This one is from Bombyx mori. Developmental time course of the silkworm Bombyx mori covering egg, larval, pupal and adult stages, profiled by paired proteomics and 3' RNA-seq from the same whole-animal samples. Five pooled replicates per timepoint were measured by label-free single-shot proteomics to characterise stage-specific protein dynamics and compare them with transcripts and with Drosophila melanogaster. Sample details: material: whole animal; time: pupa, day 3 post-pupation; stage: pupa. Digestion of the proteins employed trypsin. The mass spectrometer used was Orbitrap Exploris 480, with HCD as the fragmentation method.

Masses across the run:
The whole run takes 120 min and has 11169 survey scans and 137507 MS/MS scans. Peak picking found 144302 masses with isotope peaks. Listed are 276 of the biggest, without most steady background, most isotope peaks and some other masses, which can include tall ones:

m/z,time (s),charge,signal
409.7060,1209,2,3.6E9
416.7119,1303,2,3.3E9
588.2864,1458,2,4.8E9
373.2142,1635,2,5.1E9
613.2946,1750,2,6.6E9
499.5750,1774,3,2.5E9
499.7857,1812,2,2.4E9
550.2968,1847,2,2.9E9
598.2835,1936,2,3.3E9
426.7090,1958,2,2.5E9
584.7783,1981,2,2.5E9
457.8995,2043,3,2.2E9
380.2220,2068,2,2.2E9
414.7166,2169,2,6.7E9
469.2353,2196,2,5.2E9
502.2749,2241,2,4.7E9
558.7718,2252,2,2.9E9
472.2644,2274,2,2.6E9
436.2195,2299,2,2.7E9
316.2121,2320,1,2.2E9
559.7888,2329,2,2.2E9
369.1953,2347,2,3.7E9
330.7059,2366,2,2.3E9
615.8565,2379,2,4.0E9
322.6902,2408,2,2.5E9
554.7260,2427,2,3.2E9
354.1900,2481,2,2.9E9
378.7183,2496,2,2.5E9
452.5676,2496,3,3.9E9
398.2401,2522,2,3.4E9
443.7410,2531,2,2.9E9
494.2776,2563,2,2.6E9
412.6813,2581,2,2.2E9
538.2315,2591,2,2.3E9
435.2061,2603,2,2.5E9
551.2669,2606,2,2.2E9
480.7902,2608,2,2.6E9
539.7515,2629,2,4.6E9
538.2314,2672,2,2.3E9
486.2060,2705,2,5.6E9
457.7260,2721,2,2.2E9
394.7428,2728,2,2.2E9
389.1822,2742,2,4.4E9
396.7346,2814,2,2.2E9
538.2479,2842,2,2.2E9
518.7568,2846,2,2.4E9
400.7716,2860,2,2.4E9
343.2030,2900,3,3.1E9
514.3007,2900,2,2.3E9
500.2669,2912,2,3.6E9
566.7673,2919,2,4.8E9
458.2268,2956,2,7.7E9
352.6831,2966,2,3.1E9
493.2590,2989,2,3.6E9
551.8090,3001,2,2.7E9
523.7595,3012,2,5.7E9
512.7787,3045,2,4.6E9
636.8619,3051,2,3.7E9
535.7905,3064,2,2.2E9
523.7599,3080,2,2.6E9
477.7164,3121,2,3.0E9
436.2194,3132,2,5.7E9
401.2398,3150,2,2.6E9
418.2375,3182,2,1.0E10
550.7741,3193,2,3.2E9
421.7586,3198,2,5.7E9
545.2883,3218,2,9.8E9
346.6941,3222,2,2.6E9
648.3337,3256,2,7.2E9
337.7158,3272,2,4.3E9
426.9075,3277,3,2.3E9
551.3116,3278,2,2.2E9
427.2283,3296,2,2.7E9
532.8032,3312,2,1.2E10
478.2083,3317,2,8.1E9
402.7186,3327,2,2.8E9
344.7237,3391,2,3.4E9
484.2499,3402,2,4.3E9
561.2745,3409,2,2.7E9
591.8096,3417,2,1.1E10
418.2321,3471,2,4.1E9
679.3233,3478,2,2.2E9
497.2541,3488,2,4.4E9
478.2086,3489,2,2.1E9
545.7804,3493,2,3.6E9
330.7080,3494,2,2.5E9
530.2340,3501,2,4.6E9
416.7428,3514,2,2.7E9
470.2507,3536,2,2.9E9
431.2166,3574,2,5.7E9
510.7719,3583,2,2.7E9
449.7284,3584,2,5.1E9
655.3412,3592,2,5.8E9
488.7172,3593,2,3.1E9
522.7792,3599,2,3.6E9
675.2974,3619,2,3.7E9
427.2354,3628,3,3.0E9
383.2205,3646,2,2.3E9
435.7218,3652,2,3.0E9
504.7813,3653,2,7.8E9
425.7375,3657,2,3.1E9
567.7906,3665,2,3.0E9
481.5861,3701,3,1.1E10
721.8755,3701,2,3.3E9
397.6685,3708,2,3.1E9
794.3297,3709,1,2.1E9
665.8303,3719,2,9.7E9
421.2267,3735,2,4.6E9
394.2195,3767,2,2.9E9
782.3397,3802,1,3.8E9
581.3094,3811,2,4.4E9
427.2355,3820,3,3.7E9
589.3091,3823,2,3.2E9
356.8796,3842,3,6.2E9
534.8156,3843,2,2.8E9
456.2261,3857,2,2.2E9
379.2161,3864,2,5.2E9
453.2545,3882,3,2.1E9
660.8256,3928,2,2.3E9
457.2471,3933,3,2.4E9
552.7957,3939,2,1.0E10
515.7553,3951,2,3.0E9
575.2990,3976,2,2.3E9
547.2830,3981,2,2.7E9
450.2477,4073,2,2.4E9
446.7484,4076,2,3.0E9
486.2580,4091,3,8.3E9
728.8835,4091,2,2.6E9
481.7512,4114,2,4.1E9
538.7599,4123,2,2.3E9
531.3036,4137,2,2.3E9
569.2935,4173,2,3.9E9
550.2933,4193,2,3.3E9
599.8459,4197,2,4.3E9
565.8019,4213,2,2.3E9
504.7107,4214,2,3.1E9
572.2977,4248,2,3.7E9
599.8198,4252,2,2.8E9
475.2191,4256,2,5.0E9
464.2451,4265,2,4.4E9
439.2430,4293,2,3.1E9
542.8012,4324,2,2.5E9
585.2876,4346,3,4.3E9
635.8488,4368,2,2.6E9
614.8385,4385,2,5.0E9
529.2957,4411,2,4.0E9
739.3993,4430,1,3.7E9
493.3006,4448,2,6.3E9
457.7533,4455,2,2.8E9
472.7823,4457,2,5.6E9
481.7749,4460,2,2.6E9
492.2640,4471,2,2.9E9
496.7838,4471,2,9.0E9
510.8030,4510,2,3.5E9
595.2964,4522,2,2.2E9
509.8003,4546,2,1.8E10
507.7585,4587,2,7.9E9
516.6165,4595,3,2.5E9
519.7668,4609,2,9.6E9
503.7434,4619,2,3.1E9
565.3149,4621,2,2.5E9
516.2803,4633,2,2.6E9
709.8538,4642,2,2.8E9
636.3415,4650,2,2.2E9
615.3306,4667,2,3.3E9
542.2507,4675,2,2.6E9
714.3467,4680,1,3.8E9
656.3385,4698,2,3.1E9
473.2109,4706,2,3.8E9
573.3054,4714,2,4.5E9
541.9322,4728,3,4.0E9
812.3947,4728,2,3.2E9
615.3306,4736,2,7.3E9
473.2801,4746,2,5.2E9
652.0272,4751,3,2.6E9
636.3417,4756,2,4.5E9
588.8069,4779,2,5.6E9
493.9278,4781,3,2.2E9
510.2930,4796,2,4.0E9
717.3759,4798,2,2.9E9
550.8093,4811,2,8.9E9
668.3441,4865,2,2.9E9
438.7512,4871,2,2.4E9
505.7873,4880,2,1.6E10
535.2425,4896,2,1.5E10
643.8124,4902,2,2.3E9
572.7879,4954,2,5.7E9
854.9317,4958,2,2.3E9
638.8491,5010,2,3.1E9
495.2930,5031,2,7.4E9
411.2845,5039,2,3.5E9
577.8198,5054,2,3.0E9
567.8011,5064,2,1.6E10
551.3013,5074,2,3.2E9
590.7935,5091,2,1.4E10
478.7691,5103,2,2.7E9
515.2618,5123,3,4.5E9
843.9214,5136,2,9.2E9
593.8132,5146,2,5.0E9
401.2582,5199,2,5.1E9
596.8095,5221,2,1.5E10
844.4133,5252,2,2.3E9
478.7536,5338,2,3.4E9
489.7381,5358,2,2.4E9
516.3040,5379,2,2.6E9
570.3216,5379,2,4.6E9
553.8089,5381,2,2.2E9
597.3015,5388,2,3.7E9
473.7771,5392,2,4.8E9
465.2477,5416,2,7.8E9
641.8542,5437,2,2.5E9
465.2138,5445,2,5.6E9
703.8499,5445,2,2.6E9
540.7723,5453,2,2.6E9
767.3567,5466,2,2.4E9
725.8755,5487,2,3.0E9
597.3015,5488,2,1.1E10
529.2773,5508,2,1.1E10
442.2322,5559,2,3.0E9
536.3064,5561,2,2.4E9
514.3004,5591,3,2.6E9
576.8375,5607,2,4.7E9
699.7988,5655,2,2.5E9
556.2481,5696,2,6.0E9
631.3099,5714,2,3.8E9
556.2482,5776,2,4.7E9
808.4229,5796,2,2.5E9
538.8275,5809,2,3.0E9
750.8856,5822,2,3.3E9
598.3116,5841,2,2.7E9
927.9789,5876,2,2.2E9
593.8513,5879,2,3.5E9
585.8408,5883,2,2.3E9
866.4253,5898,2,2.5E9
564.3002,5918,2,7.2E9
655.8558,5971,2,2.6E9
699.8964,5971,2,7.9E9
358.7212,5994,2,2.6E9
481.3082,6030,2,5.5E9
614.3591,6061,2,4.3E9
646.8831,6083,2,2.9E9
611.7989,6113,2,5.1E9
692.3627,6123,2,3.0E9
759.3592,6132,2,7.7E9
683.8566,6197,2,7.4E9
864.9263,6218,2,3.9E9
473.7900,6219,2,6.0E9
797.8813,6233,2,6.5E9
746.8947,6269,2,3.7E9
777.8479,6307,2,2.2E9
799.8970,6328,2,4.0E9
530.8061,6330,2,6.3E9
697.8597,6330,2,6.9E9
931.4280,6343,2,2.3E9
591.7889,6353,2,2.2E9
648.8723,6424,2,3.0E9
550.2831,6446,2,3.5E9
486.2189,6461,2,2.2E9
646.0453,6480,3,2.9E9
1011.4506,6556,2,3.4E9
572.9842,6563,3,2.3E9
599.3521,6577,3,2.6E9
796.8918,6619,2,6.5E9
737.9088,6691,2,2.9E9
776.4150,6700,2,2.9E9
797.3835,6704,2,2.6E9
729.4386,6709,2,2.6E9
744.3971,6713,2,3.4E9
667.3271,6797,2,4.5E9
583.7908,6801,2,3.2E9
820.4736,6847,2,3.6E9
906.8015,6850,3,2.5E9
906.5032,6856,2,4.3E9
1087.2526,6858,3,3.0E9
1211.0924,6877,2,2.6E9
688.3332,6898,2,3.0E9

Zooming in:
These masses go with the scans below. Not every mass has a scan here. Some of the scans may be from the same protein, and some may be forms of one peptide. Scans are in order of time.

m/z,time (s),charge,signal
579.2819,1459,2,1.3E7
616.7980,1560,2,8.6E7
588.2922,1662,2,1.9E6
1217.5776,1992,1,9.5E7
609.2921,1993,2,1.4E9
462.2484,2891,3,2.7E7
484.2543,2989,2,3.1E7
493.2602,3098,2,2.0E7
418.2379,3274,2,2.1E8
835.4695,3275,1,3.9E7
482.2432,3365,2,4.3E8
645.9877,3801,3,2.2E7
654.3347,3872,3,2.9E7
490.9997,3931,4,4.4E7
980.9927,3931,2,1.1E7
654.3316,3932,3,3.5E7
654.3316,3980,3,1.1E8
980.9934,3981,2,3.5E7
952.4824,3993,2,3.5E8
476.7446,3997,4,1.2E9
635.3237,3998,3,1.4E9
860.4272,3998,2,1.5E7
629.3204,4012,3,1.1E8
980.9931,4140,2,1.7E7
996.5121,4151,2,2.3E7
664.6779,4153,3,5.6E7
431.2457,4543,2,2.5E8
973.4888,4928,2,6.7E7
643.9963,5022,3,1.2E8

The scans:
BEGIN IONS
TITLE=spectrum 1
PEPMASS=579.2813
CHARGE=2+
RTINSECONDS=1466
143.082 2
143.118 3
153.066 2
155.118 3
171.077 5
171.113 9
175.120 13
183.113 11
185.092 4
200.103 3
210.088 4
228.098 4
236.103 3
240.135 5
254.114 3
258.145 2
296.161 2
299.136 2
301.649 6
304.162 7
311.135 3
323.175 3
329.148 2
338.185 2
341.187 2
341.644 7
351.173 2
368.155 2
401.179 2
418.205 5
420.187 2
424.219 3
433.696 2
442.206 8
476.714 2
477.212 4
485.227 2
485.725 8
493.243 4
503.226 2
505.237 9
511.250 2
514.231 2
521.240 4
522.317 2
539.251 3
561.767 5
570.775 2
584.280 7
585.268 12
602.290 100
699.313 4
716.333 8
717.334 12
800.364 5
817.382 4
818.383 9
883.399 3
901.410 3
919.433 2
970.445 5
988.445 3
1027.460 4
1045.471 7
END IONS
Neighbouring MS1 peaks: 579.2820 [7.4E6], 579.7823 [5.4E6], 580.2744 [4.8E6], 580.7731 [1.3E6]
Peak assignments: 175.12 y1+ +R | 304.16 y2+ +E | 418.21 y3+ +N | 505.24 y4+ +S | 602.29 y5+ +P | 301.65 y5++ | 716.33 y6+ +N | 817.38 y7+ +T | 171.11 b2+ +LG | 258.15 b3+ +S | 341.19 b4+ +T[-18.0106] | 401.18 y3-NH3+ | 584.28 y5-H2O+ | 585.27 y5-NH3+ | 699.31 y6-NH3+ | 883.40 y8-NH3+ | 485.23 y9-H2O++ | 514.23 y10-NH3++ | 240.14 b3-H2O+ | 323.18 b4-H2O+ | 424.22 b5-H2O+ | 539.25 b6-NH3+ | 143.12 a2+ | 570.78 precursor-NH3++ | 143.08 int. ST[-18.0106]-CO | 153.07 int. ST[-18.0106]-H2O | 171.08 int. ST[-18.0106] | 185.09 int. T[-18.0106]T | 210.09 int. GST[-18.0106]-H2O | 228.10 int. GST[-18.0106] | 299.14 int. T[-18.0106]TN | 329.15 int. GST[-18.0106]T
Leading candidate: LGST[-18.0106]TNPSNER (85%)
Source protein: Low molecular mass lipoprotein PBMHP-12 (P09335)

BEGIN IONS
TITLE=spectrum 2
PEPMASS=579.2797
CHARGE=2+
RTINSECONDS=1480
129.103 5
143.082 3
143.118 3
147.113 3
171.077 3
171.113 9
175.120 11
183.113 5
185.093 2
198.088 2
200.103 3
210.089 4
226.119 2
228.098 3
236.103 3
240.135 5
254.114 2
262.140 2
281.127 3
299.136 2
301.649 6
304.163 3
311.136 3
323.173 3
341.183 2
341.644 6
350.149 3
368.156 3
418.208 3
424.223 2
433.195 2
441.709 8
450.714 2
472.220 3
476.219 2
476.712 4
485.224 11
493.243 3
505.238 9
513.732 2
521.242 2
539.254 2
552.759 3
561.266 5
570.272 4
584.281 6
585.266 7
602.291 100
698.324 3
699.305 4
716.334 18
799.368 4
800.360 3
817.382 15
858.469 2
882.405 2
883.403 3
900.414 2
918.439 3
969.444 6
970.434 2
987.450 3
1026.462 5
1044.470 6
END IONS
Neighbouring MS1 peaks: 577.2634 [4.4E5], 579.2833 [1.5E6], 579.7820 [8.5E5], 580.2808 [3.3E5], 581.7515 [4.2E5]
The same precursor as scan 1 and at about the same time. Recurring here: that scan's y1+, y2+, y3+, y4+, y5+, y5++, y6+ and y7+.
Peak assignments: 175.12 y1+ +R | 304.16 y2+ +E | 418.21 y3+ +N | 505.24 y4+ +S | 602.29 y5+ +P | 301.65 y5++ | 716.33 y6+ +N | 817.38 y7+ +T | 900.41 y8+ +T[-18.0106] | 450.71 y8++ | 987.45 y9+ +S | 1044.47 y10+ +G | 171.11 b2+ +LG | 341.18 b4+ +ST[-18.0106] | 584.28 y5-H2O+ | 585.27 y5-NH3+ | 698.32 y6-H2O+ | 699.31 y6-NH3+ | 799.37 y7-H2O+ | 800.36 y7-NH3+ | 882.41 y8-H2O+ | 441.71 y8-H2O++ | 969.44 y9-H2O+ | 970.43 y9-NH3+ | 485.22 y9-H2O++ | 1026.46 y10-H2O+ | 513.73 y10-H2O++ | 240.14 b3-H2O+ | 323.17 b4-H2O+ | 424.22 b5-H2O+ | 143.12 a2+ | 570.27 precursor-H2O++ | 143.08 int. ST[-18.0106]-CO | 171.08 int. ST[-18.0106] | 185.09 int. T[-18.0106]T | 210.09 int. GST[-18.0106]-H2O | 228.10 int. GST[-18.0106] | 281.13 int. T[-18.0106]TN-H2O | 299.14 int. T[-18.0106]TN
Leading candidate: LGST[-18.0106]TNPSNER (85%)
Source protein: Low molecular mass lipoprotein PBMHP-12 (P09335)

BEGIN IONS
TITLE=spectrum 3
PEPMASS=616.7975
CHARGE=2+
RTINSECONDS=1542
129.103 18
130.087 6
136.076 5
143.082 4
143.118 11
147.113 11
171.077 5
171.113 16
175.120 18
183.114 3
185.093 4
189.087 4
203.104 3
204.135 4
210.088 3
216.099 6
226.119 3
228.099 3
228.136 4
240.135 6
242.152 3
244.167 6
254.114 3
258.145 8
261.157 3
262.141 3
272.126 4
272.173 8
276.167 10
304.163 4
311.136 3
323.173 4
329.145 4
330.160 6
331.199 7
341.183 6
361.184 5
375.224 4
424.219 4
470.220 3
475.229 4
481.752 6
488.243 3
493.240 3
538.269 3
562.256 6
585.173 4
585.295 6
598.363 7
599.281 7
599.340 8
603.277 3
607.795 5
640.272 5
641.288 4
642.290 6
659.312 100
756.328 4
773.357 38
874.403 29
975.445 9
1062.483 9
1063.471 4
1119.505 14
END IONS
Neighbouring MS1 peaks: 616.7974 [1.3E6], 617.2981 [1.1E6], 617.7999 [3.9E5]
Relative to scan 1, the neutral mass is about 75.03 Da heavier. The peaks in common include scan 1's b2+, b3+ and y1+.
Peak assignments: 175.12 y1+ +R | 361.18 y2+ +E[+57.0215] | 475.23 y3+ +N | 562.26 y4+ +S | 659.31 y5+ +P | 330.16 y5++ | 773.36 y6+ +N | 874.40 y7+ +T | 975.45 y8+ +T | 1062.48 y9+ +S | 1119.51 y10+ +G | 171.11 b2+ +LG | 258.15 b3+ +S | 642.29 y5-NH3+ | 756.33 y6-NH3+ | 240.14 b3-H2O+ | 341.18 b4-H2O+ | 143.12 a2+ | 607.80 precursor-H2O++ | 171.08 int. ST-H2O | 185.09 int. PS | 189.09 int. ST | 203.10 int. TT | 216.10 int. TN
Leading candidate: LGSTTNPSNE[+57.0215]R (75%)
Source protein: Low molecular mass lipoprotein PBMHP-12 (P09335), if the peptide is right

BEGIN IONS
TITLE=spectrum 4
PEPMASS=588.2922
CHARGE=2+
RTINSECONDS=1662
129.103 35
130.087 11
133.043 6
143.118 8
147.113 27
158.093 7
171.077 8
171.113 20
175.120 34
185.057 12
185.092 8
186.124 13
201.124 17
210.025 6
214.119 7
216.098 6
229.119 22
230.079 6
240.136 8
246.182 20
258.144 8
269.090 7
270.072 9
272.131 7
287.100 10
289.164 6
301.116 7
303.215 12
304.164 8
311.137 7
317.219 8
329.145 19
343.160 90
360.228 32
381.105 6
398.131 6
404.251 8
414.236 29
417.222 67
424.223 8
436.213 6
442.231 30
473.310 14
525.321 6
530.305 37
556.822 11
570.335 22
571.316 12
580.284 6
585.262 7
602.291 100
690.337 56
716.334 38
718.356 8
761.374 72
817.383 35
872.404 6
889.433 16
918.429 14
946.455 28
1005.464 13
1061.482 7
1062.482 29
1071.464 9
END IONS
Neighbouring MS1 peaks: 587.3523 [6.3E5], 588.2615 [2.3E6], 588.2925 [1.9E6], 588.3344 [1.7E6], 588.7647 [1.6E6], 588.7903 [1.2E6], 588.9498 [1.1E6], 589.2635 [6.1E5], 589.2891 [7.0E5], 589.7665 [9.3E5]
Compared with scan 1, this peptide measures about 18.02 Da heavier. Recurring here: that scan's b2+, b3+, y1+, y2+, y5+, y6+ and y7+.
Peak assignments: 175.12 y1+ +R | 304.16 y2+ +E | 602.29 y5+ +PSN | 716.33 y6+ +N | 817.38 y7+ +T | 918.43 y8+ +T | 1005.46 y9+ +S | 1062.48 y10+ +G | 171.11 b2+ +LG | 258.14 b3+ +S | 158.09 y1-NH3+ | 585.26 y5-NH3+ | 240.14 b3-H2O+ | 442.23 b5-H2O+ | 143.12 a2+
Leading candidate: LGSTTNPSNER (90%)
Source protein: Low molecular mass lipoprotein PBMHP-12 (P09335)

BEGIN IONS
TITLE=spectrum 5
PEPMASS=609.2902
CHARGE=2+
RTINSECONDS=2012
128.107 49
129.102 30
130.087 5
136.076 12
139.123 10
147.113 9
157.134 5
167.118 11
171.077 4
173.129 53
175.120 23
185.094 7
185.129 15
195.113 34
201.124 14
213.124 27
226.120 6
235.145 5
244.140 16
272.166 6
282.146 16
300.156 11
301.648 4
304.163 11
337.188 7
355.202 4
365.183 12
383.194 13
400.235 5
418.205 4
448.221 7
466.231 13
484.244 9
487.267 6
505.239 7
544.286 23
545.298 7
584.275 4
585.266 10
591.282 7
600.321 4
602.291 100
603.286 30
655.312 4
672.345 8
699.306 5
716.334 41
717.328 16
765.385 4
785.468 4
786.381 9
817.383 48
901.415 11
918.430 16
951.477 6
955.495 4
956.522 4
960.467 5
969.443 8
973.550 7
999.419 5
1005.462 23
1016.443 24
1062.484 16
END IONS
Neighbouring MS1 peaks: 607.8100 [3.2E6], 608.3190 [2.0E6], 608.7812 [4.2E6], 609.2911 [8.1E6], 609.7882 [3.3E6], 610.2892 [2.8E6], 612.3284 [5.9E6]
Relative to scan 4, this peptide measures about 42.00 Da heavier. Recurring here: that scan's y1+, y2+, y5+, y6+, y7+, y8+, y9+ and y10+.
Peak assignments: 175.12 y1+ +R | 304.16 y2+ +E | 418.21 y3+ +N | 505.24 y4+ +S | 602.29 y5+ +P | 301.65 y5++ | 716.33 y6+ +N | 817.38 y7+ +T | 918.43 y8+ +T | 1005.46 y9+ +S | 1062.48 y10+ +G | 213.12 b2+ +[+42.0106]-LG | 300.16 b3+ +S | 584.28 y5-H2O+ | 585.27 y5-NH3+ | 699.31 y6-NH3+ | 195.11 b2-H2O+ | 282.15 b3-H2O+ | 383.19 b4-H2O+ | 484.24 b5-H2O+ | 128.11 a1+ | 185.13 a2+ | 185.09 int. PS
Leading candidate: [+42.0106]-LGSTTNPSNER (90%)
Source protein: Low molecular mass lipoprotein PBMHP-12 (P09335)

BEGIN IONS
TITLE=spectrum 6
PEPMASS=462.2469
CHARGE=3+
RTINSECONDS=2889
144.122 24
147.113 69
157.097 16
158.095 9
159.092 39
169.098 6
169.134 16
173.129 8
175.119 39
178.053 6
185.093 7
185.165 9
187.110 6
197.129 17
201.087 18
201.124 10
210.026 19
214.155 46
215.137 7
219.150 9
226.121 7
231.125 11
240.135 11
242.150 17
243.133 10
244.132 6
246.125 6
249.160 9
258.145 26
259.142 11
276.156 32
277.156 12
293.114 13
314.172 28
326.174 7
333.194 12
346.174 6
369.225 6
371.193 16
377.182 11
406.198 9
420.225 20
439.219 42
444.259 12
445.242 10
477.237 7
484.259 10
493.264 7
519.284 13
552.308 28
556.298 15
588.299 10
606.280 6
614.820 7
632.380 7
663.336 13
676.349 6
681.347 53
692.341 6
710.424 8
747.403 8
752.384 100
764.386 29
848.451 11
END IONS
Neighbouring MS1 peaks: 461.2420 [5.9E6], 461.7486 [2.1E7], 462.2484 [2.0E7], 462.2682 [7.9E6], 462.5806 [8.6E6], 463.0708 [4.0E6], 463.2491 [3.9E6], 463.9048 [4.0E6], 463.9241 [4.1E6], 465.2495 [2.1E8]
Peak assignments: 147.11 y1+ +K | 333.19 y2+ +W | 420.23 y3+ +S | 632.38 y5+ +LV | 747.40 y6+ +D | 848.45 y7+ +T | 493.26 y8++ +H | 614.82 y10++ +DK | 157.10 b2+ +GV | 377.18 b7++ | 484.26 y8-H2O++ | 244.13 a3+ | 159.09 W immonium
Leading candidate: GVDKHTDLVSWK (99%)
Source protein: Low molecular mass lipoprotein PBMHP-12 (P09335)

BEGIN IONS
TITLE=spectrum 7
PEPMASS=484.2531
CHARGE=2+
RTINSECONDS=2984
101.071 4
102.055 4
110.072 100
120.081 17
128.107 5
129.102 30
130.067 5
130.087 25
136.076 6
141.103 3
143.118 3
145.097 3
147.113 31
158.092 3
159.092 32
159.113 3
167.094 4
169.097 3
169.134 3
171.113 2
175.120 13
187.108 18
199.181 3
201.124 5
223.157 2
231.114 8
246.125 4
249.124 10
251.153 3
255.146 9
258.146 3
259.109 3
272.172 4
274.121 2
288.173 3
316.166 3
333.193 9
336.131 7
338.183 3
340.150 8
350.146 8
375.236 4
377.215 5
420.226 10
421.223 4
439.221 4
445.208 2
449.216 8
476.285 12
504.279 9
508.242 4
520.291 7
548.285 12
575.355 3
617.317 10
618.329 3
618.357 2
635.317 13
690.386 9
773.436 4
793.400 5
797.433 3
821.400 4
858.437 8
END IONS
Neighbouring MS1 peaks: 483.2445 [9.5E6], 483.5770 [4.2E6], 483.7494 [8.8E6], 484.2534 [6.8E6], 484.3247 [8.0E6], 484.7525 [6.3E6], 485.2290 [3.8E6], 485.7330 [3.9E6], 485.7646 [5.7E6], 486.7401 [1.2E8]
Peak assignments: 147.11 y1+ +K | 333.19 y2+ +W | 420.23 y3+ +S | 336.13 b3+ +HTD[-18.0106] | 449.22 b4+ +L | 548.29 b5+ +V | 635.32 b6+ +S | 821.40 b7+ +W | 129.10 y1-H2O+ | 130.09 y1-NH3+ | 316.17 y2-NH3+ | 421.22 a4+ | 520.29 a5+ | 793.40 a7+ | 159.11 int. VS-CO | 169.10 int. VS-H2O | 187.11 int. VS | 246.13 int. SW-CO | 274.12 int. SW | 110.07 H immonium | 159.09 W immonium
Leading candidate: HTD[-18.0106]LVSWK (45%) / HT[-18.0106]DLVSWK (40%)
Source protein: Low molecular mass lipoprotein PBMHP-12 (P09335)

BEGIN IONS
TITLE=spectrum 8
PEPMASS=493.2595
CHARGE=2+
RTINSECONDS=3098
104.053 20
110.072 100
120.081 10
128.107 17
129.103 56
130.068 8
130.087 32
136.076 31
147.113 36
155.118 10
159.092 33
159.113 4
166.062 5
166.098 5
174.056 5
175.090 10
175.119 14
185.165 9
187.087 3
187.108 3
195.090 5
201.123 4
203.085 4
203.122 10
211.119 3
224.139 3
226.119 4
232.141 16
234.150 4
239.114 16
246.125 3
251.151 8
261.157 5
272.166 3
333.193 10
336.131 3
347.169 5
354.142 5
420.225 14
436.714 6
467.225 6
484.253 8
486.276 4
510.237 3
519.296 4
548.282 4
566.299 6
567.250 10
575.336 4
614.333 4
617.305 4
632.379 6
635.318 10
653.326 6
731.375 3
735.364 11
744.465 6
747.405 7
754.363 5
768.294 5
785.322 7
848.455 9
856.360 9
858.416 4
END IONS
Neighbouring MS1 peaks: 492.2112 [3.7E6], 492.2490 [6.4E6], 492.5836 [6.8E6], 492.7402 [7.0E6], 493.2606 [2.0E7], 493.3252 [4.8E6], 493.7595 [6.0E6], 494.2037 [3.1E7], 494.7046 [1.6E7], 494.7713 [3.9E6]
Compared with scan 6, the neutral mass is about 399.21 Da lighter. Recurring here: scan 6's y1+, y2+, y3+, y5+, y6+ and y7+.
Peak assignments: 147.11 y1+ +K | 333.19 y2+ +W | 420.23 y3+ +S | 519.30 y4+ +V | 632.38 y5+ +L | 747.41 y6+ +D | 848.46 y7+ +T | 239.11 b2+ +HT | 354.14 b3+ +D | 467.23 b4+ +L | 566.30 b5+ +V | 653.33 b6+ +S | 129.10 y1-H2O+ | 130.09 y1-NH3+ | 336.13 b3-H2O+ | 548.28 b5-H2O+ | 635.32 b6-H2O+ | 211.12 a2+ | 484.25 precursor-H2O++ | 159.11 int. VS-CO | 187.11 int. VS | 486.28 int. LVSW | 110.07 H immonium | 159.09 W immonium
Leading candidate: HTDLVSWK (99%)
Source protein: Low molecular mass lipoprotein PBMHP-12 (P09335)

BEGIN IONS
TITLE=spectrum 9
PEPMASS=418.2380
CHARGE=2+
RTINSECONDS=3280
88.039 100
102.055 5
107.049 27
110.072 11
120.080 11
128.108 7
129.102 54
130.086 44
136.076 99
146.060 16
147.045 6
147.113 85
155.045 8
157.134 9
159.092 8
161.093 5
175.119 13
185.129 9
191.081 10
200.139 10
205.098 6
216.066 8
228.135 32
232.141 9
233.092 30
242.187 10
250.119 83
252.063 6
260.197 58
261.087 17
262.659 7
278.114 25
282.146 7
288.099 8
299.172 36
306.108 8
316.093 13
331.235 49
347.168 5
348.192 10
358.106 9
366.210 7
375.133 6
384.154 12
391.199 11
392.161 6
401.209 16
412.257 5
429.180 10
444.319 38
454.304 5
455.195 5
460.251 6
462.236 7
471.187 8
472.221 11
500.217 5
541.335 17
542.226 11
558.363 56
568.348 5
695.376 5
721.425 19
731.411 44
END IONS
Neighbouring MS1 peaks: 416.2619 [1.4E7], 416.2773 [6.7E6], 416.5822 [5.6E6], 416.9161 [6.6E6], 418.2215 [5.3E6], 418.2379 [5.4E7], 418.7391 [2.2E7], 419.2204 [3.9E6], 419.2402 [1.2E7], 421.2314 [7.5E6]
Peak assignments: 147.11 y1+ +K | 260.20 y2+ +L | 331.24 y3+ +A | 444.32 y4+ +L | 558.36 y5+ +N | 721.43 y6+ +Y | 278.11 b2+ +NY | 392.16 b3+ +N | 129.10 y1-H2O+ | 130.09 y1-NH3+ | 242.19 y2-H2O+ | 541.34 y5-NH3+ | 261.09 b2-NH3+ | 375.13 b3-NH3+ | 250.12 a2+ | 157.13 int. LA-CO | 185.13 int. LA | 200.14 int. NL-CO | 228.14 int. NL | 299.17 int. NLA | 391.20 int. YNL | 412.26 int. NLAL | 462.24 int. YNLA | 136.08 Y immonium
Leading candidate: NYNLALK (99%)
Source protein: Low molecular mass lipoprotein PBMHP-12 (P09335) (or a close relative)

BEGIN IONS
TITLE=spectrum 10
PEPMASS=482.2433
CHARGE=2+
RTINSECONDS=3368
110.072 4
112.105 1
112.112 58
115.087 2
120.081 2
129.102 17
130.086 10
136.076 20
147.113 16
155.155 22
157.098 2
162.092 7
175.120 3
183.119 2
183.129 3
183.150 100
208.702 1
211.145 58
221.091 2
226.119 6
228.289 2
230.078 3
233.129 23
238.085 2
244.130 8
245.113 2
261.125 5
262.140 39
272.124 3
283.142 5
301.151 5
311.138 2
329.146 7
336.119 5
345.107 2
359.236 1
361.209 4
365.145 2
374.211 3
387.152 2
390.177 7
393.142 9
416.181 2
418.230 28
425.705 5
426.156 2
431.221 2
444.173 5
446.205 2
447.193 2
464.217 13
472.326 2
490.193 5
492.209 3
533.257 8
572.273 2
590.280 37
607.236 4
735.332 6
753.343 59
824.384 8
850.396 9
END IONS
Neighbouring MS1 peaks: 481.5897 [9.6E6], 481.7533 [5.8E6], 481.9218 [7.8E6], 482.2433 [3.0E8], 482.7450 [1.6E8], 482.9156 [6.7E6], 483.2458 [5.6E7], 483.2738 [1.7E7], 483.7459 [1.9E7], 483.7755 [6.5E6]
Peak assignments: 147.11 y1+ +K | 262.14 y2+ +D | 361.21 y3+ +V | 418.23 y4+ +G | 533.26 y5+ +D | 590.28 y6+ +G | 753.34 y7+ +Y | 824.38 y8+ +A | 211.15 b2+ +[+26.0157]-IA | 374.21 b3+ +Y | 129.10 y1-H2O+ | 130.09 y1-NH3+ | 244.13 y2-H2O+ | 245.11 y2-NH3+ | 572.27 y6-H2O+ | 735.33 y7-H2O+ | 112.11 a1+ | 183.15 a2+ | 157.10 int. GV | 221.09 int. YG | 230.08 int. GDG | 272.12 int. DGV | 329.15 int. GDGV | 336.12 int. YGD | 387.15 int. DGVD | 393.14 int. YGDG | 136.08 Y immonium
Leading candidate: [+26.0157]-IAYGDGVDK (80%)
Source protein: Low molecular mass lipoprotein PBMHP-12 (P09335), if the peptide is right

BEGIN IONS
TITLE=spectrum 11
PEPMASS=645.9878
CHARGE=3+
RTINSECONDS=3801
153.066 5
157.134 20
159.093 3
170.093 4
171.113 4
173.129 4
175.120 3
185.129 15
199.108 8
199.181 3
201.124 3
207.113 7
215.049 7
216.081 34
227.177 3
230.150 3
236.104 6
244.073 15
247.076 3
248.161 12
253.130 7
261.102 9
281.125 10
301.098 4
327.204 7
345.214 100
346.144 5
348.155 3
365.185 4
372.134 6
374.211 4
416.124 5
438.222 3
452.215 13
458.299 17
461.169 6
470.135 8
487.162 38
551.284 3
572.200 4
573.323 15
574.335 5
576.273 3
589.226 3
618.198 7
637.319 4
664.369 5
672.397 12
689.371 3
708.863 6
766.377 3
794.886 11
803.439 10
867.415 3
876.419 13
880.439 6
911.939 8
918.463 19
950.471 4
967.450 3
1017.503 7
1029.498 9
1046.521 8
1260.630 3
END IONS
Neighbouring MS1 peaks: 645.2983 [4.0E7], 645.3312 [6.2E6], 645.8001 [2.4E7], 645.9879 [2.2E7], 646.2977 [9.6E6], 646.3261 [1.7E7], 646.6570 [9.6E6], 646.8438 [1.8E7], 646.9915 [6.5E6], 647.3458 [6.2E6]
Peak assignments: 365.19 y2+ +W[+31.9898]K | 452.22 y3+ +S | 551.28 y4+ +V | 664.37 y5+ +L | 880.44 y7+ +TD | 1017.50 y8+ +H | 1260.63 y10+ +DK | 708.86 y12++ +GV | 766.38 y13++ +D | 794.89 y14++ +G | 876.42 y15++ +Y | 911.94 y16++ +A | 185.13 b2+ +IA | 348.16 y2-NH3+ | 867.42 y15-H2O++ | 157.13 a2+ | 159.09 W immonium
Leading candidate: IAYGDGVDKHTDLVSW[+31.9898]K (90%)
Source protein: Low molecular mass lipoprotein PBMHP-12 (P09335)

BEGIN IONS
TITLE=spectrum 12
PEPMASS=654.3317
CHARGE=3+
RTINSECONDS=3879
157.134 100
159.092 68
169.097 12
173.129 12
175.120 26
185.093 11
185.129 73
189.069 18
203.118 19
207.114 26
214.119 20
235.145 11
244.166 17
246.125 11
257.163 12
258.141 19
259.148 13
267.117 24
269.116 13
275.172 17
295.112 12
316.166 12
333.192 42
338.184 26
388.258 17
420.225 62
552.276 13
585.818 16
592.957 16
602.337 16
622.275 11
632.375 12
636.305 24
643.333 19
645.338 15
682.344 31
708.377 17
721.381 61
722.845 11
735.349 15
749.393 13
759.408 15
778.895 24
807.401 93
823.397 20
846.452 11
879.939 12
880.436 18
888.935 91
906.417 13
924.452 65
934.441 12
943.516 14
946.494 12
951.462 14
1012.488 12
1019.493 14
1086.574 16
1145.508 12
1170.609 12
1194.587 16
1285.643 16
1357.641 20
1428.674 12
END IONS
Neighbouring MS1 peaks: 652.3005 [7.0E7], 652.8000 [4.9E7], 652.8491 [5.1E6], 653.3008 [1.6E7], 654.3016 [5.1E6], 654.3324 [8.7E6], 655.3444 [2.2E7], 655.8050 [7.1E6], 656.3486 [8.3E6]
Peak assignments: 333.19 y2+ +WK | 420.23 y3+ +S | 632.38 y5+ +LV | 585.82 y9++ | 1285.64 y10+ +D | 643.33 y10++ | 721.38 y12++ +GV | 778.90 y13++ +D | 807.40 y14++ +G | 888.94 y15++ +Y | 592.96 y15+++ | 924.45 y16++ +A | 185.13 b2+ +IA | 316.17 y2-NH3+ | 879.94 y15-H2O++ | 157.13 a2+ | 159.09 W immonium | 880.44 y15-H2O++ isotope
Leading candidate: IAYGDGVDK[+57.0215]HTDLVSWK (40%) / IAYGDGVDKH[+57.0215]TDLVSWK (25%)
Source protein: Low molecular mass lipoprotein PBMHP-12 (P09335), if the peptide is right

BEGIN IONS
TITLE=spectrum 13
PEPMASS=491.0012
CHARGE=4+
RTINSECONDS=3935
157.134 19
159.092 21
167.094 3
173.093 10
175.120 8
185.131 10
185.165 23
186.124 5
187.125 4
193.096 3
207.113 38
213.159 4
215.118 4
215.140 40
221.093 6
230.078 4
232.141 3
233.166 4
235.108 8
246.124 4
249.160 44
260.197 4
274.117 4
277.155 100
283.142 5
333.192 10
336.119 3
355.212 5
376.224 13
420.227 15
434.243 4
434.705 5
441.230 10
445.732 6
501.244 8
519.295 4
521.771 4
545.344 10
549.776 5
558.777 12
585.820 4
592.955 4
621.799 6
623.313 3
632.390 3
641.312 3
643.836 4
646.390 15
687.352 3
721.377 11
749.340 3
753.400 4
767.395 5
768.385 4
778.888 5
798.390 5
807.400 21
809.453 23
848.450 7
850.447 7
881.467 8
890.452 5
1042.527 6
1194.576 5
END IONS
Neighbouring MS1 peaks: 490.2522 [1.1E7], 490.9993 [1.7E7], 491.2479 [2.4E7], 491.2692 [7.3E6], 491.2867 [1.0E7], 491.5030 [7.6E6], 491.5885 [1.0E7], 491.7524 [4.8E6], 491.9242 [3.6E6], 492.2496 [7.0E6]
Compared with scan 11, the neutral mass is about 25.03 Da heavier. Recurring here: that scan's b2+. Shifted by that mass, divided by the ion's charge: that scan's y8+ to 1042.53, y12++ to 721.38, y13++ to 778.89, y14++ to 807.40.
Peak assignments: 333.19 y2+ +WK | 420.23 y3+ +S | 519.30 y4+ +V | 848.45 y7+ +TDL | 1042.53 y8+ +H[+57.0215] | 521.77 y8++ | 585.82 y9++ +K | 721.38 y12++ +GVD | 778.89 y13++ +D | 807.40 y14++ +G | 592.96 y15+++ +Y | 185.13 b2+ +IA | 798.39 y14-H2O++ | 157.13 a2+ | 230.08 int. GDG | 336.12 int. YGD | 159.09 W immonium
Leading candidate: IAYGDGVDKH[+57.0215]TDLVSWK (85%)
Source protein: Low molecular mass lipoprotein PBMHP-12 (P09335)

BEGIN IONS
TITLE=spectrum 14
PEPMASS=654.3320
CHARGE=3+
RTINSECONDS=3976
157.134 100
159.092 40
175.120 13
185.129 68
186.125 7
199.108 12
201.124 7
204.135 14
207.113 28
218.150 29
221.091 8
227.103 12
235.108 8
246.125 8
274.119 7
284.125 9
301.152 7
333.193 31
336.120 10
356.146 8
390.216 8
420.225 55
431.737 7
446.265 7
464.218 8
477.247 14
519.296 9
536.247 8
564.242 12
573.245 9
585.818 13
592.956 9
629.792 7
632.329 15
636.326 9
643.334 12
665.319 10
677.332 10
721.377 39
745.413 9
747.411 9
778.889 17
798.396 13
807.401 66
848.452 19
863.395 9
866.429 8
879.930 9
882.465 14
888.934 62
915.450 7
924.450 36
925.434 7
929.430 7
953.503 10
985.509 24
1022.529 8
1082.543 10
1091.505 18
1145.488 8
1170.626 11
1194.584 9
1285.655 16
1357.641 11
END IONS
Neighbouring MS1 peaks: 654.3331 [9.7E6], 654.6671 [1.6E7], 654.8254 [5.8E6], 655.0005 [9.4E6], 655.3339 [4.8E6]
Same neutral mass as scan 13, at another charge. A modification may sit on another residue here, which would move the fragments between the two sites. The peaks in common include scan 13's y3+, y4+, y7+, y9++, y12++, y13++, y14++ and y15+++.
Peak assignments: 333.19 y2+ +WK | 420.23 y3+ +S | 519.30 y4+ +V | 747.41 y6+ +DL | 848.45 y7+ +T | 985.51 y8+ +H | 1170.63 y9+ +K[+57.0215] | 585.82 y9++ | 1285.66 y10+ +D | 643.33 y10++ | 721.38 y12++ +GV | 778.89 y13++ +D | 807.40 y14++ +G | 888.93 y15++ +Y | 592.96 y15+++ | 924.45 y16++ +A | 185.13 b2+ +IA | 798.40 y14-H2O++ | 879.93 y15-H2O++ | 915.45 y16-H2O++ | 157.13 a2+ | 207.11 int. AY-CO | 221.09 int. YG | 235.11 int. AY | 246.13 int. SW-CO | 274.12 int. SW | 301.15 int. DK[+57.0215] | 336.12 int. YGD | 159.09 W immonium
Leading candidate: IAYGDGVDK[+57.0215]HTDLVSWK (75%)
Source protein: Low molecular mass lipoprotein PBMHP-12 (P09335), if the peptide is right

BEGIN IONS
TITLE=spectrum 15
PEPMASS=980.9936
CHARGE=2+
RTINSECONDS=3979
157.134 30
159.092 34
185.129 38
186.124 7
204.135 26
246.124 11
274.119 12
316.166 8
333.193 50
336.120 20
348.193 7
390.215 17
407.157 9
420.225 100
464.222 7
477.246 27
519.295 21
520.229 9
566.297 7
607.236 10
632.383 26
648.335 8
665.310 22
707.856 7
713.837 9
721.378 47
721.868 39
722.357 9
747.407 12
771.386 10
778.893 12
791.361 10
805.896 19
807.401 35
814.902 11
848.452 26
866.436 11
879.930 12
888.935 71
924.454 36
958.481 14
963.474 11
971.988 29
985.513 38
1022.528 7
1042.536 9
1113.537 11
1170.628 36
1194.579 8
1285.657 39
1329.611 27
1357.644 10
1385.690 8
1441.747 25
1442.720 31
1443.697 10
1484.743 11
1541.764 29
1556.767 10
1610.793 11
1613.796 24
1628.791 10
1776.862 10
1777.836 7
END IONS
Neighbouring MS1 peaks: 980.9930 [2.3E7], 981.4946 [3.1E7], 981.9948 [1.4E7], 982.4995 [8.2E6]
Same neutral mass as scan 13, at another charge. A modification may sit on another residue here, which would move the fragments between the two sites. Shared peaks include that scan's b2+, y2+, y3+, y4+, y7+, y12++, y13++ and y14++.
Peak assignments: 333.19 y2+ +WK | 420.23 y3+ +S | 519.30 y4+ +V | 632.38 y5+ +L | 747.41 y6+ +D | 848.45 y7+ +T | 985.51 y8+ +H | 1170.63 y9+ +K[+57.0215] | 1285.66 y10+ +D | 1441.75 y12+ +GV | 721.38 y12++ | 1556.77 y13+ +D | 778.89 y13++ | 1613.80 y14+ +G | 807.40 y14++ | 1776.86 y15+ +Y | 888.94 y15++ | 924.45 y16++ +A | 185.13 b2+ +IA | 348.19 b3+ +Y | 791.36 b8+ | 1113.54 b10+ +K[+57.0215]H | 1329.61 b12+ +TD | 665.31 b12++ | 1541.76 b14+ +LV | 771.39 b14++ | 1628.79 b15+ +S | 814.90 b15++ | 316.17 y2-NH3+ | 879.93 y15-H2O++ | 1610.79 b15-H2O+ | 805.90 b15-H2O++ | 157.13 a2+ | 971.99 precursor-H2O++ | 246.12 int. SW-CO | 274.12 int. SW | 336.12 int. YGD | 407.16 int. AYGD | 159.09 W immonium
Leading candidate: IAYGDGVDK[+57.0215]HTDLVSWK (60%) / IAYGDGVDKH[+57.0215]TDLVSWK (15%)
Source protein: Low molecular mass lipoprotein PBMHP-12 (P09335), if the peptide is right

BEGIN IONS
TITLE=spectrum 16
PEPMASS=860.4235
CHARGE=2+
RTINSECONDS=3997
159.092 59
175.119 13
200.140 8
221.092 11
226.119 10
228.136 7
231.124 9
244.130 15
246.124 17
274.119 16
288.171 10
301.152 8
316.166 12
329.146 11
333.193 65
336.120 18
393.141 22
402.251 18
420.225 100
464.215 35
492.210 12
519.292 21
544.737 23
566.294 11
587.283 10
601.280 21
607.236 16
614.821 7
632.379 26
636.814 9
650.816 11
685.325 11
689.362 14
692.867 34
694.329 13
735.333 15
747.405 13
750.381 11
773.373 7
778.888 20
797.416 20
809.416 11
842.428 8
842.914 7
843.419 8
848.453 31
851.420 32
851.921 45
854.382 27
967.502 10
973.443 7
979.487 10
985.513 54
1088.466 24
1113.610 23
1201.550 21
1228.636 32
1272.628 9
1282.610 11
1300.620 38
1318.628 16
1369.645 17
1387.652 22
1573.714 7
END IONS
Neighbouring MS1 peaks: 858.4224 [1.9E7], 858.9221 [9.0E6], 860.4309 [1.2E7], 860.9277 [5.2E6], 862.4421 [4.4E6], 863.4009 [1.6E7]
Against scan 13, the neutral mass is about 241.14 Da lighter. Shared peaks include that scan's y2+, y3+, y4+ and y7+.
Peak assignments: 333.19 y2+ +WK | 420.23 y3+ +S | 519.29 y4+ +V | 632.38 y5+ +L | 747.41 y6+ +D | 848.45 y7+ +T | 985.51 y8+ +H | 1113.61 y9+ +K | 1228.64 y10+ +D | 614.82 y10++ | 692.87 y12++ +GV | 750.38 y13++ +D | 778.89 y14++ +G | 221.09 b2+ +YG | 336.12 b3+ +D | 393.14 b4+ +G | 492.21 b5+ +V | 607.24 b6+ +D | 735.33 b7+ +K | 973.44 b9+ +HT | 1088.47 b10+ +D | 544.74 b10++ | 1201.55 b11+ +L | 601.28 b11++ | 1300.62 b12+ +V | 650.82 b12++ | 1387.65 b13+ +S | 694.33 b13++ | 316.17 y2-NH3+ | 967.50 y8-H2O+ | 854.38 b8-H2O+ | 1282.61 b12-H2O+ | 1369.65 b13-H2O+ | 685.33 b13-H2O++ | 464.22 a5+ | 1272.63 a12+ | 851.42 precursor-H2O++ | 244.13 int. DK | 246.12 int. SW-CO | 274.12 int. SW | 329.15 int. GDGV | 159.09 W immonium | 851.92 precursor-H2O++ isotope
Leading candidate: YGDGVDKHTDLVSWK (99%)
Source protein: Low molecular mass lipoprotein PBMHP-12 (P09335)

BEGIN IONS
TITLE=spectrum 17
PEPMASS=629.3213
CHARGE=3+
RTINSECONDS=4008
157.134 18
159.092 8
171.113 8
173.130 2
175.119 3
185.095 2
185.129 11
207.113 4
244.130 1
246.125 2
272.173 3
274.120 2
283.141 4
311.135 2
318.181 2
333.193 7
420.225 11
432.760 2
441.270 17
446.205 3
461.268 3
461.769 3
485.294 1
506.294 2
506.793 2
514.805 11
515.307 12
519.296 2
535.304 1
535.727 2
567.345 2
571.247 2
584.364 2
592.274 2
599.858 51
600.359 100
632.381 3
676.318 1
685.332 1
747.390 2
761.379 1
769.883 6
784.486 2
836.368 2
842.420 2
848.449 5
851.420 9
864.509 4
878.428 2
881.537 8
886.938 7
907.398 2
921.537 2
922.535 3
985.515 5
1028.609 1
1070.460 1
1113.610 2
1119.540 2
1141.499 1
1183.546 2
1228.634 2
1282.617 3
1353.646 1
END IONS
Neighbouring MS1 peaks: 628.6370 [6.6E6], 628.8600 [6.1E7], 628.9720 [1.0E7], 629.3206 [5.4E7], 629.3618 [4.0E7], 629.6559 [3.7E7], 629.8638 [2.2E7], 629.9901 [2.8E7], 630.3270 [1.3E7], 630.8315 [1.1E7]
Compared with scan 13, this peptide measures about 75.03 Da lighter. Shared peaks include scan 13's b2+, y2+, y3+, y4+ and y7+. Moved by the same mass, divided by the ion's charge: that scan's y14++ to 769.88.
Peak assignments: 333.19 y2+ +WK | 420.23 y3+ +S | 519.30 y4+ +V | 632.38 y5+ +L | 848.45 y7+ +TD | 985.52 y8+ +H | 1113.61 y9+ +K | 1228.63 y10+ +D | 769.88 y14++ | 851.42 y15++ +Y | 886.94 y16++ +A | 185.13 b2+ +IA | 761.38 y14-NH3++ | 842.42 y15-H2O++ | 878.43 y16-NH3++ | 157.13 a2+ | 311.14 int. GD[-18.0106]GV | 159.09 W immonium
Leading candidate: IAYGD[-18.0106]GVDKHTDLVSWK (80%) / IAYGDGVD[-18.0106]KHTDLVSWK (5%)
Source protein: Low molecular mass lipoprotein PBMHP-12 (P09335)

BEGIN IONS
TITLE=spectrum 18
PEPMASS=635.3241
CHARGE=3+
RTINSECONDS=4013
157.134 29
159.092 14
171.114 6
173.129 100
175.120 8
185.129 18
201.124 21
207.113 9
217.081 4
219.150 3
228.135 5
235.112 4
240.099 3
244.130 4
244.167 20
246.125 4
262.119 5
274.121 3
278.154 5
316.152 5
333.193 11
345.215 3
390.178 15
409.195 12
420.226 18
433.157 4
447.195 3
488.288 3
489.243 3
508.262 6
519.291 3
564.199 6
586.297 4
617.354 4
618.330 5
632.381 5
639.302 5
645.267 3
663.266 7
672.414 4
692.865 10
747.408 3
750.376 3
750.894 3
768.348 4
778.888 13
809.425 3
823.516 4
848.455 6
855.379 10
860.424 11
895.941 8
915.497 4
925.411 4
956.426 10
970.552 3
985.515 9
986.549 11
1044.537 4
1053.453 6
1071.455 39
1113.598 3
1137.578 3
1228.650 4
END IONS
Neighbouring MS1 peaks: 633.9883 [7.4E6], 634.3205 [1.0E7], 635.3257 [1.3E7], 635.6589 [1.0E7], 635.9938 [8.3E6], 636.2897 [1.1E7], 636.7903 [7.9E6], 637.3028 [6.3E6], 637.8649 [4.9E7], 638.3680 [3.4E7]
Against scan 13, the neutral mass is about 57.03 Da lighter. Recurring here: that scan's b2+, y2+, y3+, y4+ and y7+. Moved by the same mass, divided by the ion's charge: scan 13's y8+ to 985.52, y12++ to 692.87, y13++ to 750.38, y14++ to 778.89.
Peak assignments: 333.19 y2+ +WK | 420.23 y3+ +S | 519.29 y4+ +V | 632.38 y5+ +L | 747.41 y6+ +D | 848.46 y7+ +T | 985.52 y8+ +H | 1113.60 y9+ +K | 1228.65 y10+ +D | 692.87 y12++ +GV | 750.38 y13++ +D | 778.89 y14++ +G | 860.42 y15++ +Y | 895.94 y16++ +A | 185.13 b2+ +IA | 157.13 a2+ | 159.09 W immonium
Leading candidate: IAYGDGVDKHTDLVSWK (99%)
Source protein: Low molecular mass lipoprotein PBMHP-12 (P09335)
Apparently also in the isolation window: TVDTSEMVMMK [z=2] - 201.12 b2+ | 278.15 y2+ | 316.15 b3+ | 409.20 y3+ | 508.26 y4+ | 639.30 y5+ | 768.35 y6+ | 855.38 y7+ | 956.43 y8+ | 1071.46 y9+

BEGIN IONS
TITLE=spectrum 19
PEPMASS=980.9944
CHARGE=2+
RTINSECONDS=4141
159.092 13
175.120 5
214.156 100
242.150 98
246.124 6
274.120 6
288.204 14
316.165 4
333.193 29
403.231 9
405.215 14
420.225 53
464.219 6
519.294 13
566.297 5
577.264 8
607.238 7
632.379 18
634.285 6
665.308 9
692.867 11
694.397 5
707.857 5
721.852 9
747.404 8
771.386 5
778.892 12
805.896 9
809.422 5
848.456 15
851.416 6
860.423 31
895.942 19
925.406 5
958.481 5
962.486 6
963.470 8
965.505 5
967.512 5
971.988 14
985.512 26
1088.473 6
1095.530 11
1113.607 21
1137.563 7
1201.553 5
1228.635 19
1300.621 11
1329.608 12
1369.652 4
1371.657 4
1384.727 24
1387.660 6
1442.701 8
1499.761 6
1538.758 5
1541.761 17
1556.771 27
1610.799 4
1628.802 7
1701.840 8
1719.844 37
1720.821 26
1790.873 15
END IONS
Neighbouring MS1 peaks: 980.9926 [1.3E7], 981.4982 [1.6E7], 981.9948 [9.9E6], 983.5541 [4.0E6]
Same neutral mass as scan 13, in a different charge state, but 3 min later. A modification may sit on another residue here, which would move the fragments between the two sites. Recurring here: that scan's y2+, y3+, y4+ and y7+.
Peak assignments: 333.19 y2+ +WK | 420.23 y3+ +S | 519.29 y4+ +V | 632.38 y5+ +L | 747.40 y6+ +D | 848.46 y7+ +T | 985.51 y8+ +H | 1113.61 y9+ +K | 1228.64 y10+ +D | 1384.73 y12+ +GV | 692.87 y12++ | 1499.76 y13+ +D | 1556.77 y14+ +G | 778.89 y14++ | 1719.84 y15+ +Y | 860.42 y15++ | 1790.87 y16+ +A | 895.94 y16++ | 242.15 b2+ +[+57.0215]-IA | 405.22 b3+ +Y | 577.26 b5+ +GD | 634.29 b6+ +G | 1329.61 b12+ | 665.31 b12++ | 1442.70 b13+ +L | 721.85 b13++ | 1541.76 b14+ +V | 771.39 b14++ | 1628.80 b15+ +S | 316.17 y2-NH3+ | 1538.76 y14-H2O+ | 1701.84 y15-H2O+ | 851.42 y15-H2O++ | 1095.53 b10-H2O+ | 1610.80 b15-H2O+ | 805.90 b15-H2O++ | 214.16 a2+ | 971.99 precursor-H2O++ | 246.12 int. SW-CO | 274.12 int. SW | 159.09 W immonium
Leading candidate: [+57.0215]-IAYGDGVDKHTDLVSWK (80%)
Source protein: Low molecular mass lipoprotein PBMHP-12 (P09335), if the peptide is right

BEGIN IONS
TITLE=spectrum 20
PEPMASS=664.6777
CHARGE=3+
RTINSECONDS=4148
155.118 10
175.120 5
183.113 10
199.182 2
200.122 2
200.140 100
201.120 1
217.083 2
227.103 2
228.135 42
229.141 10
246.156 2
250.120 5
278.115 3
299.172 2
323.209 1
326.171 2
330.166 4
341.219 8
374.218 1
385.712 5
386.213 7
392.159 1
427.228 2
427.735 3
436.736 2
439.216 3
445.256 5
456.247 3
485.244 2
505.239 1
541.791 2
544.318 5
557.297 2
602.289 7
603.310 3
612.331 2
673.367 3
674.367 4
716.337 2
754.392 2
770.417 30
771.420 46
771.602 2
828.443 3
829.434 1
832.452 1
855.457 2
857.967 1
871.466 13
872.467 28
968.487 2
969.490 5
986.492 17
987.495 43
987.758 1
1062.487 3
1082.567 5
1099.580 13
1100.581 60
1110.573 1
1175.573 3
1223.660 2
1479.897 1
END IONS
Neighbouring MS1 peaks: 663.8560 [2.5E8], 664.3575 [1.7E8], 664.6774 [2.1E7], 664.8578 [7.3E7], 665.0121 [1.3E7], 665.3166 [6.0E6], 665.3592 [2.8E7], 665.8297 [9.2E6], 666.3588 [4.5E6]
Against scan 4, the neutral mass is about 816.44 Da heavier. The peaks in common include scan 4's y1+, y5+, y6+ and y10+.
Peak assignments: 175.12 y1+ +R | 602.29 y5+ | 716.34 y6+ +N | 1062.49 y10+ | 1175.57 y11+ +L | 857.97 y16++ | 278.12 b2+ +NY | 392.16 b3+ +N | 505.24 b4+ +L | 250.12 a2+
Leading candidate: NYNLALKLGSTTNPSNER (90%)
Source protein: Low molecular mass lipoprotein PBMHP-12 (P09335)
Apparently also in the isolation window: NILDTPEVAQAR [z=2] - 228.14 b2+ | 246.16 y2+ | 341.22 b3+ | 374.22 y3+ | 445.26 y4+ | 456.25 b4+ | 557.30 b5+ | 673.37 y6+ | 770.42 y7+ | 871.47 y8+ | 986.49 y9+ | 1099.58 y10+

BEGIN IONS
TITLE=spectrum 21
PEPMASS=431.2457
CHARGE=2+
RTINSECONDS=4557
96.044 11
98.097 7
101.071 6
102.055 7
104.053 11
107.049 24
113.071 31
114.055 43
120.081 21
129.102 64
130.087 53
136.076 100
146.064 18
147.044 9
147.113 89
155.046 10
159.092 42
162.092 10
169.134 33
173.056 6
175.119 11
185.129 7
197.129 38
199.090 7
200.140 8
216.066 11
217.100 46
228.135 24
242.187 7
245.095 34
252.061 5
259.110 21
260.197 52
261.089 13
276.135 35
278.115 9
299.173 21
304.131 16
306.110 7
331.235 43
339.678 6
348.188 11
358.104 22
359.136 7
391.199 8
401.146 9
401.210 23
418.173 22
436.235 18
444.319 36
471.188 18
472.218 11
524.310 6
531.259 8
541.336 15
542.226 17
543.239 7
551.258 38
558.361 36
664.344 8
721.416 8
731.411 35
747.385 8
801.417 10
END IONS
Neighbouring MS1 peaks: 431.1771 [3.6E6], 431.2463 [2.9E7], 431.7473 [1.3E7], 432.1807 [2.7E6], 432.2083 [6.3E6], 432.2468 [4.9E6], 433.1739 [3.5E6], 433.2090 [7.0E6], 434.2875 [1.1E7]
Relative to scan 9, this peptide measures about 26.02 Da heavier. Recurring here: scan 9's y1+, y2+, y3+, y4+ and y5+. Shifted by that mass: that scan's b2+ to 304.13, b3+ to 418.17.
Peak assignments: 147.11 y1+ +K | 260.20 y2+ +L | 331.24 y3+ +A | 444.32 y4+ +L | 558.36 y5+ +N | 304.13 b2+ +[+26.0157]-NY | 418.17 b3+ +N | 531.26 b4+ +L | 129.10 y1-H2O+ | 130.09 y1-NH3+ | 242.19 y2-H2O+ | 541.34 y5-NH3+ | 401.15 b3-NH3+ | 113.07 a1+ | 276.14 a2+ | 299.17 int. NLA | 391.20 int. YNL | 136.08 Y immonium
Leading candidate: [+26.0157]-NYNLALK (85%)
Source protein: Low molecular mass lipoprotein PBMHP-12 (P09335) (or a close relative)

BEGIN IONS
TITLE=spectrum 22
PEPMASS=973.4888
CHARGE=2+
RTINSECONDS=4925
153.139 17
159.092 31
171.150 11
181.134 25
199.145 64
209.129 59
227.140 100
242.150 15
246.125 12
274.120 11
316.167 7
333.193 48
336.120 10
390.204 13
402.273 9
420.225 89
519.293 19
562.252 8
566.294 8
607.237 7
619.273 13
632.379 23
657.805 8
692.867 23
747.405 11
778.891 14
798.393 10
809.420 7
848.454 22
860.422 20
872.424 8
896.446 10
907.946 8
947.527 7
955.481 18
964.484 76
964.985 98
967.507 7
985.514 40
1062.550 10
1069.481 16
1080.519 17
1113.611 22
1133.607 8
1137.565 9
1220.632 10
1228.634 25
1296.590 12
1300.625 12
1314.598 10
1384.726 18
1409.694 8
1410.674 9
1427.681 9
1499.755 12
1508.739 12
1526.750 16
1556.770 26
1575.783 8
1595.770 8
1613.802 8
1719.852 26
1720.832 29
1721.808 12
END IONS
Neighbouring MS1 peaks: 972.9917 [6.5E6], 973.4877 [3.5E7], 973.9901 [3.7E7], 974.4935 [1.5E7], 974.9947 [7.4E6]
Against scan 13, this peptide measures about 15.01 Da lighter. Recurring here: that scan's y2+, y3+, y4+ and y7+.
Peak assignments: 333.19 y2+ +WK | 420.23 y3+ +S | 519.29 y4+ +V | 632.38 y5+ +L | 747.41 y6+ +D | 848.45 y7+ +T | 985.51 y8+ +H | 1113.61 y9+ +K | 1228.63 y10+ +D | 1384.73 y12+ +GV | 692.87 y12++ | 1499.76 y13+ +D | 1556.77 y14+ +G | 778.89 y14++ | 1719.85 y15+ +Y | 860.42 y15++ | 227.14 b2+ +[+42.0106]-IA | 390.20 b3+ +Y | 562.25 b5+ +GD | 619.27 b6+ +G | 1314.60 b12+ | 657.81 b12++ | 1427.68 b13+ +L | 1526.75 b14+ +V | 316.17 y2-NH3+ | 967.51 y8-H2O+ | 209.13 b2-H2O+ | 1080.52 b10-H2O+ | 1296.59 b12-H2O+ | 1508.74 b14-H2O+ | 1595.77 b15-H2O+ | 798.39 b15-H2O++ | 199.15 a2+ | 964.48 precursor-H2O++ | 964.99 precursor-NH3++ | 246.13 int. SW-CO | 274.12 int. SW | 336.12 int. YGD | 159.09 W immonium
Leading candidate: [+42.0106]-IAYGDGVDKHTDLVSWK (80%)
Source protein: Low molecular mass lipoprotein PBMHP-12 (P09335), if the peptide is right

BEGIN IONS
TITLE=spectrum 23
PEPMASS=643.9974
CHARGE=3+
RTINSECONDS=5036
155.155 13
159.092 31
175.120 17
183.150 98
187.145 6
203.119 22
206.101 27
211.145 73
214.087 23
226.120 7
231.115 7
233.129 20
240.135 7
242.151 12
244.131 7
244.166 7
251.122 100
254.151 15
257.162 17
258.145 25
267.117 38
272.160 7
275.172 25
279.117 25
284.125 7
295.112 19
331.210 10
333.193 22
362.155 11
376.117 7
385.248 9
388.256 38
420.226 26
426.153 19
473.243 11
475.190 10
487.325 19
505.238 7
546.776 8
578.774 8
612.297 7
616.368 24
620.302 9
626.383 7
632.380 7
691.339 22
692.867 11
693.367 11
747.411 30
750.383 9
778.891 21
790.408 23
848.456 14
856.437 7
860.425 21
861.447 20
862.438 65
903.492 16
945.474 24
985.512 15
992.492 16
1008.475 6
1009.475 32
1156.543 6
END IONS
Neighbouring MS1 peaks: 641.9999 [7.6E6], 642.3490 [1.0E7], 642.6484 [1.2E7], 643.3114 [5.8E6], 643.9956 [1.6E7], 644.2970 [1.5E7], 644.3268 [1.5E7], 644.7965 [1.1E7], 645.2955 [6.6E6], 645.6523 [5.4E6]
Compared with scan 18, this peptide measures about 26.02 Da heavier. Shared peaks include that scan's y5+, y6+, y7+, y8+, y12++, y13++, y14++ and y15++. Shifted by that mass: scan 18's b2+ to 211.15.
Peak assignments: 333.19 y2+ +WK | 420.23 y3+ +S | 632.38 y5+ +LV | 747.41 y6+ +D | 848.46 y7+ +T | 985.51 y8+ +H | 692.87 y12++ | 750.38 y13++ +D | 778.89 y14++ +G | 860.43 y15++ +Y | 211.15 b2+ +[+26.0157]-IA | 945.47 b9+ | 473.24 b9++ | 183.15 a2+ | 159.09 W immonium | 693.37 y12++ isotope
Leading candidate: [+26.0157]-IAYGDGVDKHTDLVSWK (80%)
Source protein: Low molecular mass lipoprotein PBMHP-12 (P09335), if the peptide is right

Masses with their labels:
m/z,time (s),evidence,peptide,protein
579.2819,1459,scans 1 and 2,LGST[-18.0106]TNPSNER,Low molecular mass lipoprotein PBMHP-12 (P09335)
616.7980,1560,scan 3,LGSTTNPSNE[+57.0215]R (uncertain),"Low molecular mass lipoprotein PBMHP-12 (P09335), if the peptide is right"
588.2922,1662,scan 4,LGSTTNPSNER,Low molecular mass lipoprotein PBMHP-12 (P09335)
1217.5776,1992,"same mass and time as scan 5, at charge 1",[+42.0106]-LGSTTNPSNER,Low molecular mass lipoprotein PBMHP-12 (P09335)
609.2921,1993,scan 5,[+42.0106]-LGSTTNPSNER,Low molecular mass lipoprotein PBMHP-12 (P09335)
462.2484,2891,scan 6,GVDKHTDLVSWK,Low molecular mass lipoprotein PBMHP-12 (P09335)
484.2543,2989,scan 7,HTD[-18.0106]LVSWK (site uncertain),Low molecular mass lipoprotein PBMHP-12 (P09335)
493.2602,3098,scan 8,HTDLVSWK,Low molecular mass lipoprotein PBMHP-12 (P09335)
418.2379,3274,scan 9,NYNLALK,Low molecular mass lipoprotein PBMHP-12 (P09335) (or a close relative)
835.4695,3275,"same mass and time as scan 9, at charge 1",NYNLALK,Low molecular mass lipoprotein PBMHP-12 (P09335) (or a close relative)
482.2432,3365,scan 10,[+26.0157]-IAYGDGVDK (uncertain),"Low molecular mass lipoprotein PBMHP-12 (P09335), if the peptide is right"
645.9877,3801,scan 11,IAYGDGVDKHTDLVSW[+31.9898]K,Low molecular mass lipoprotein PBMHP-12 (P09335)
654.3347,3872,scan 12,IAYGDGVDK[+57.0215]HTDLVSWK (only a guess),"Low molecular mass lipoprotein PBMHP-12 (P09335), if the peptide is right"
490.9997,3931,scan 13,IAYGDGVDKH[+57.0215]TDLVSWK,Low molecular mass lipoprotein PBMHP-12 (P09335)
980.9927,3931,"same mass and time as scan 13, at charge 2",IAYGDGVDKH[+57.0215]TDLVSWK,Low molecular mass lipoprotein PBMHP-12 (P09335)
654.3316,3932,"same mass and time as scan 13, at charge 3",IAYGDGVDKH[+57.0215]TDLVSWK,Low molecular mass lipoprotein PBMHP-12 (P09335)
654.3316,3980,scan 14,IAYGDGVDK[+57.0215]HTDLVSWK (uncertain),"Low molecular mass lipoprotein PBMHP-12 (P09335), if the peptide is right"
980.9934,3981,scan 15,IAYGDGVDK[+57.0215]HTDLVSWK (uncertain),"Low molecular mass lipoprotein PBMHP-12 (P09335), if the peptide is right"
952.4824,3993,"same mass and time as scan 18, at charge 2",IAYGDGVDKHTDLVSWK,Low molecular mass lipoprotein PBMHP-12 (P09335)
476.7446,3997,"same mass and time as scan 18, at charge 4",IAYGDGVDKHTDLVSWK,Low molecular mass lipoprotein PBMHP-12 (P09335)
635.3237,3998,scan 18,IAYGDGVDKHTDLVSWK,Low molecular mass lipoprotein PBMHP-12 (P09335)
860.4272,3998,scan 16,YGDGVDKHTDLVSWK,Low molecular mass lipoprotein PBMHP-12 (P09335)
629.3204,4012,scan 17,IAYGD[-18.0106]GVDKHTDLVSWK (site uncertain),Low molecular mass lipoprotein PBMHP-12 (P09335)
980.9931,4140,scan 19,[+57.0215]-IAYGDGVDKHTDLVSWK (uncertain),"Low molecular mass lipoprotein PBMHP-12 (P09335), if the peptide is right"
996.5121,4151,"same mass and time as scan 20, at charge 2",NYNLALKLGSTTNPSNER,Low molecular mass lipoprotein PBMHP-12 (P09335)
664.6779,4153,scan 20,NYNLALKLGSTTNPSNER,Low molecular mass lipoprotein PBMHP-12 (P09335)
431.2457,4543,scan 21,[+26.0157]-NYNLALK,Low molecular mass lipoprotein PBMHP-12 (P09335) (or a close relative)
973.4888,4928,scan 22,[+42.0106]-IAYGDGVDKHTDLVSWK (uncertain),"Low molecular mass lipoprotein PBMHP-12 (P09335), if the peptide is right"
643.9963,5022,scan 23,[+26.0157]-IAYGDGVDKHTDLVSWK (uncertain),"Low molecular mass lipoprotein PBMHP-12 (P09335), if the peptide is right"

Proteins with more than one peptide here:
- Scans 1, 2, 4, 5, 6, 7, 8, 9, 11, 13, 16, 17, 18, 20 and 21: 7 peptides of Low molecular mass lipoprotein PBMHP-12 (P09335). These scans cover residues 119-153 of its 264 residues. 1 of the peptides could also come from a close relative. Scans 3, 10, 12, 14, 15, 19, 22 and 23 may belong here too.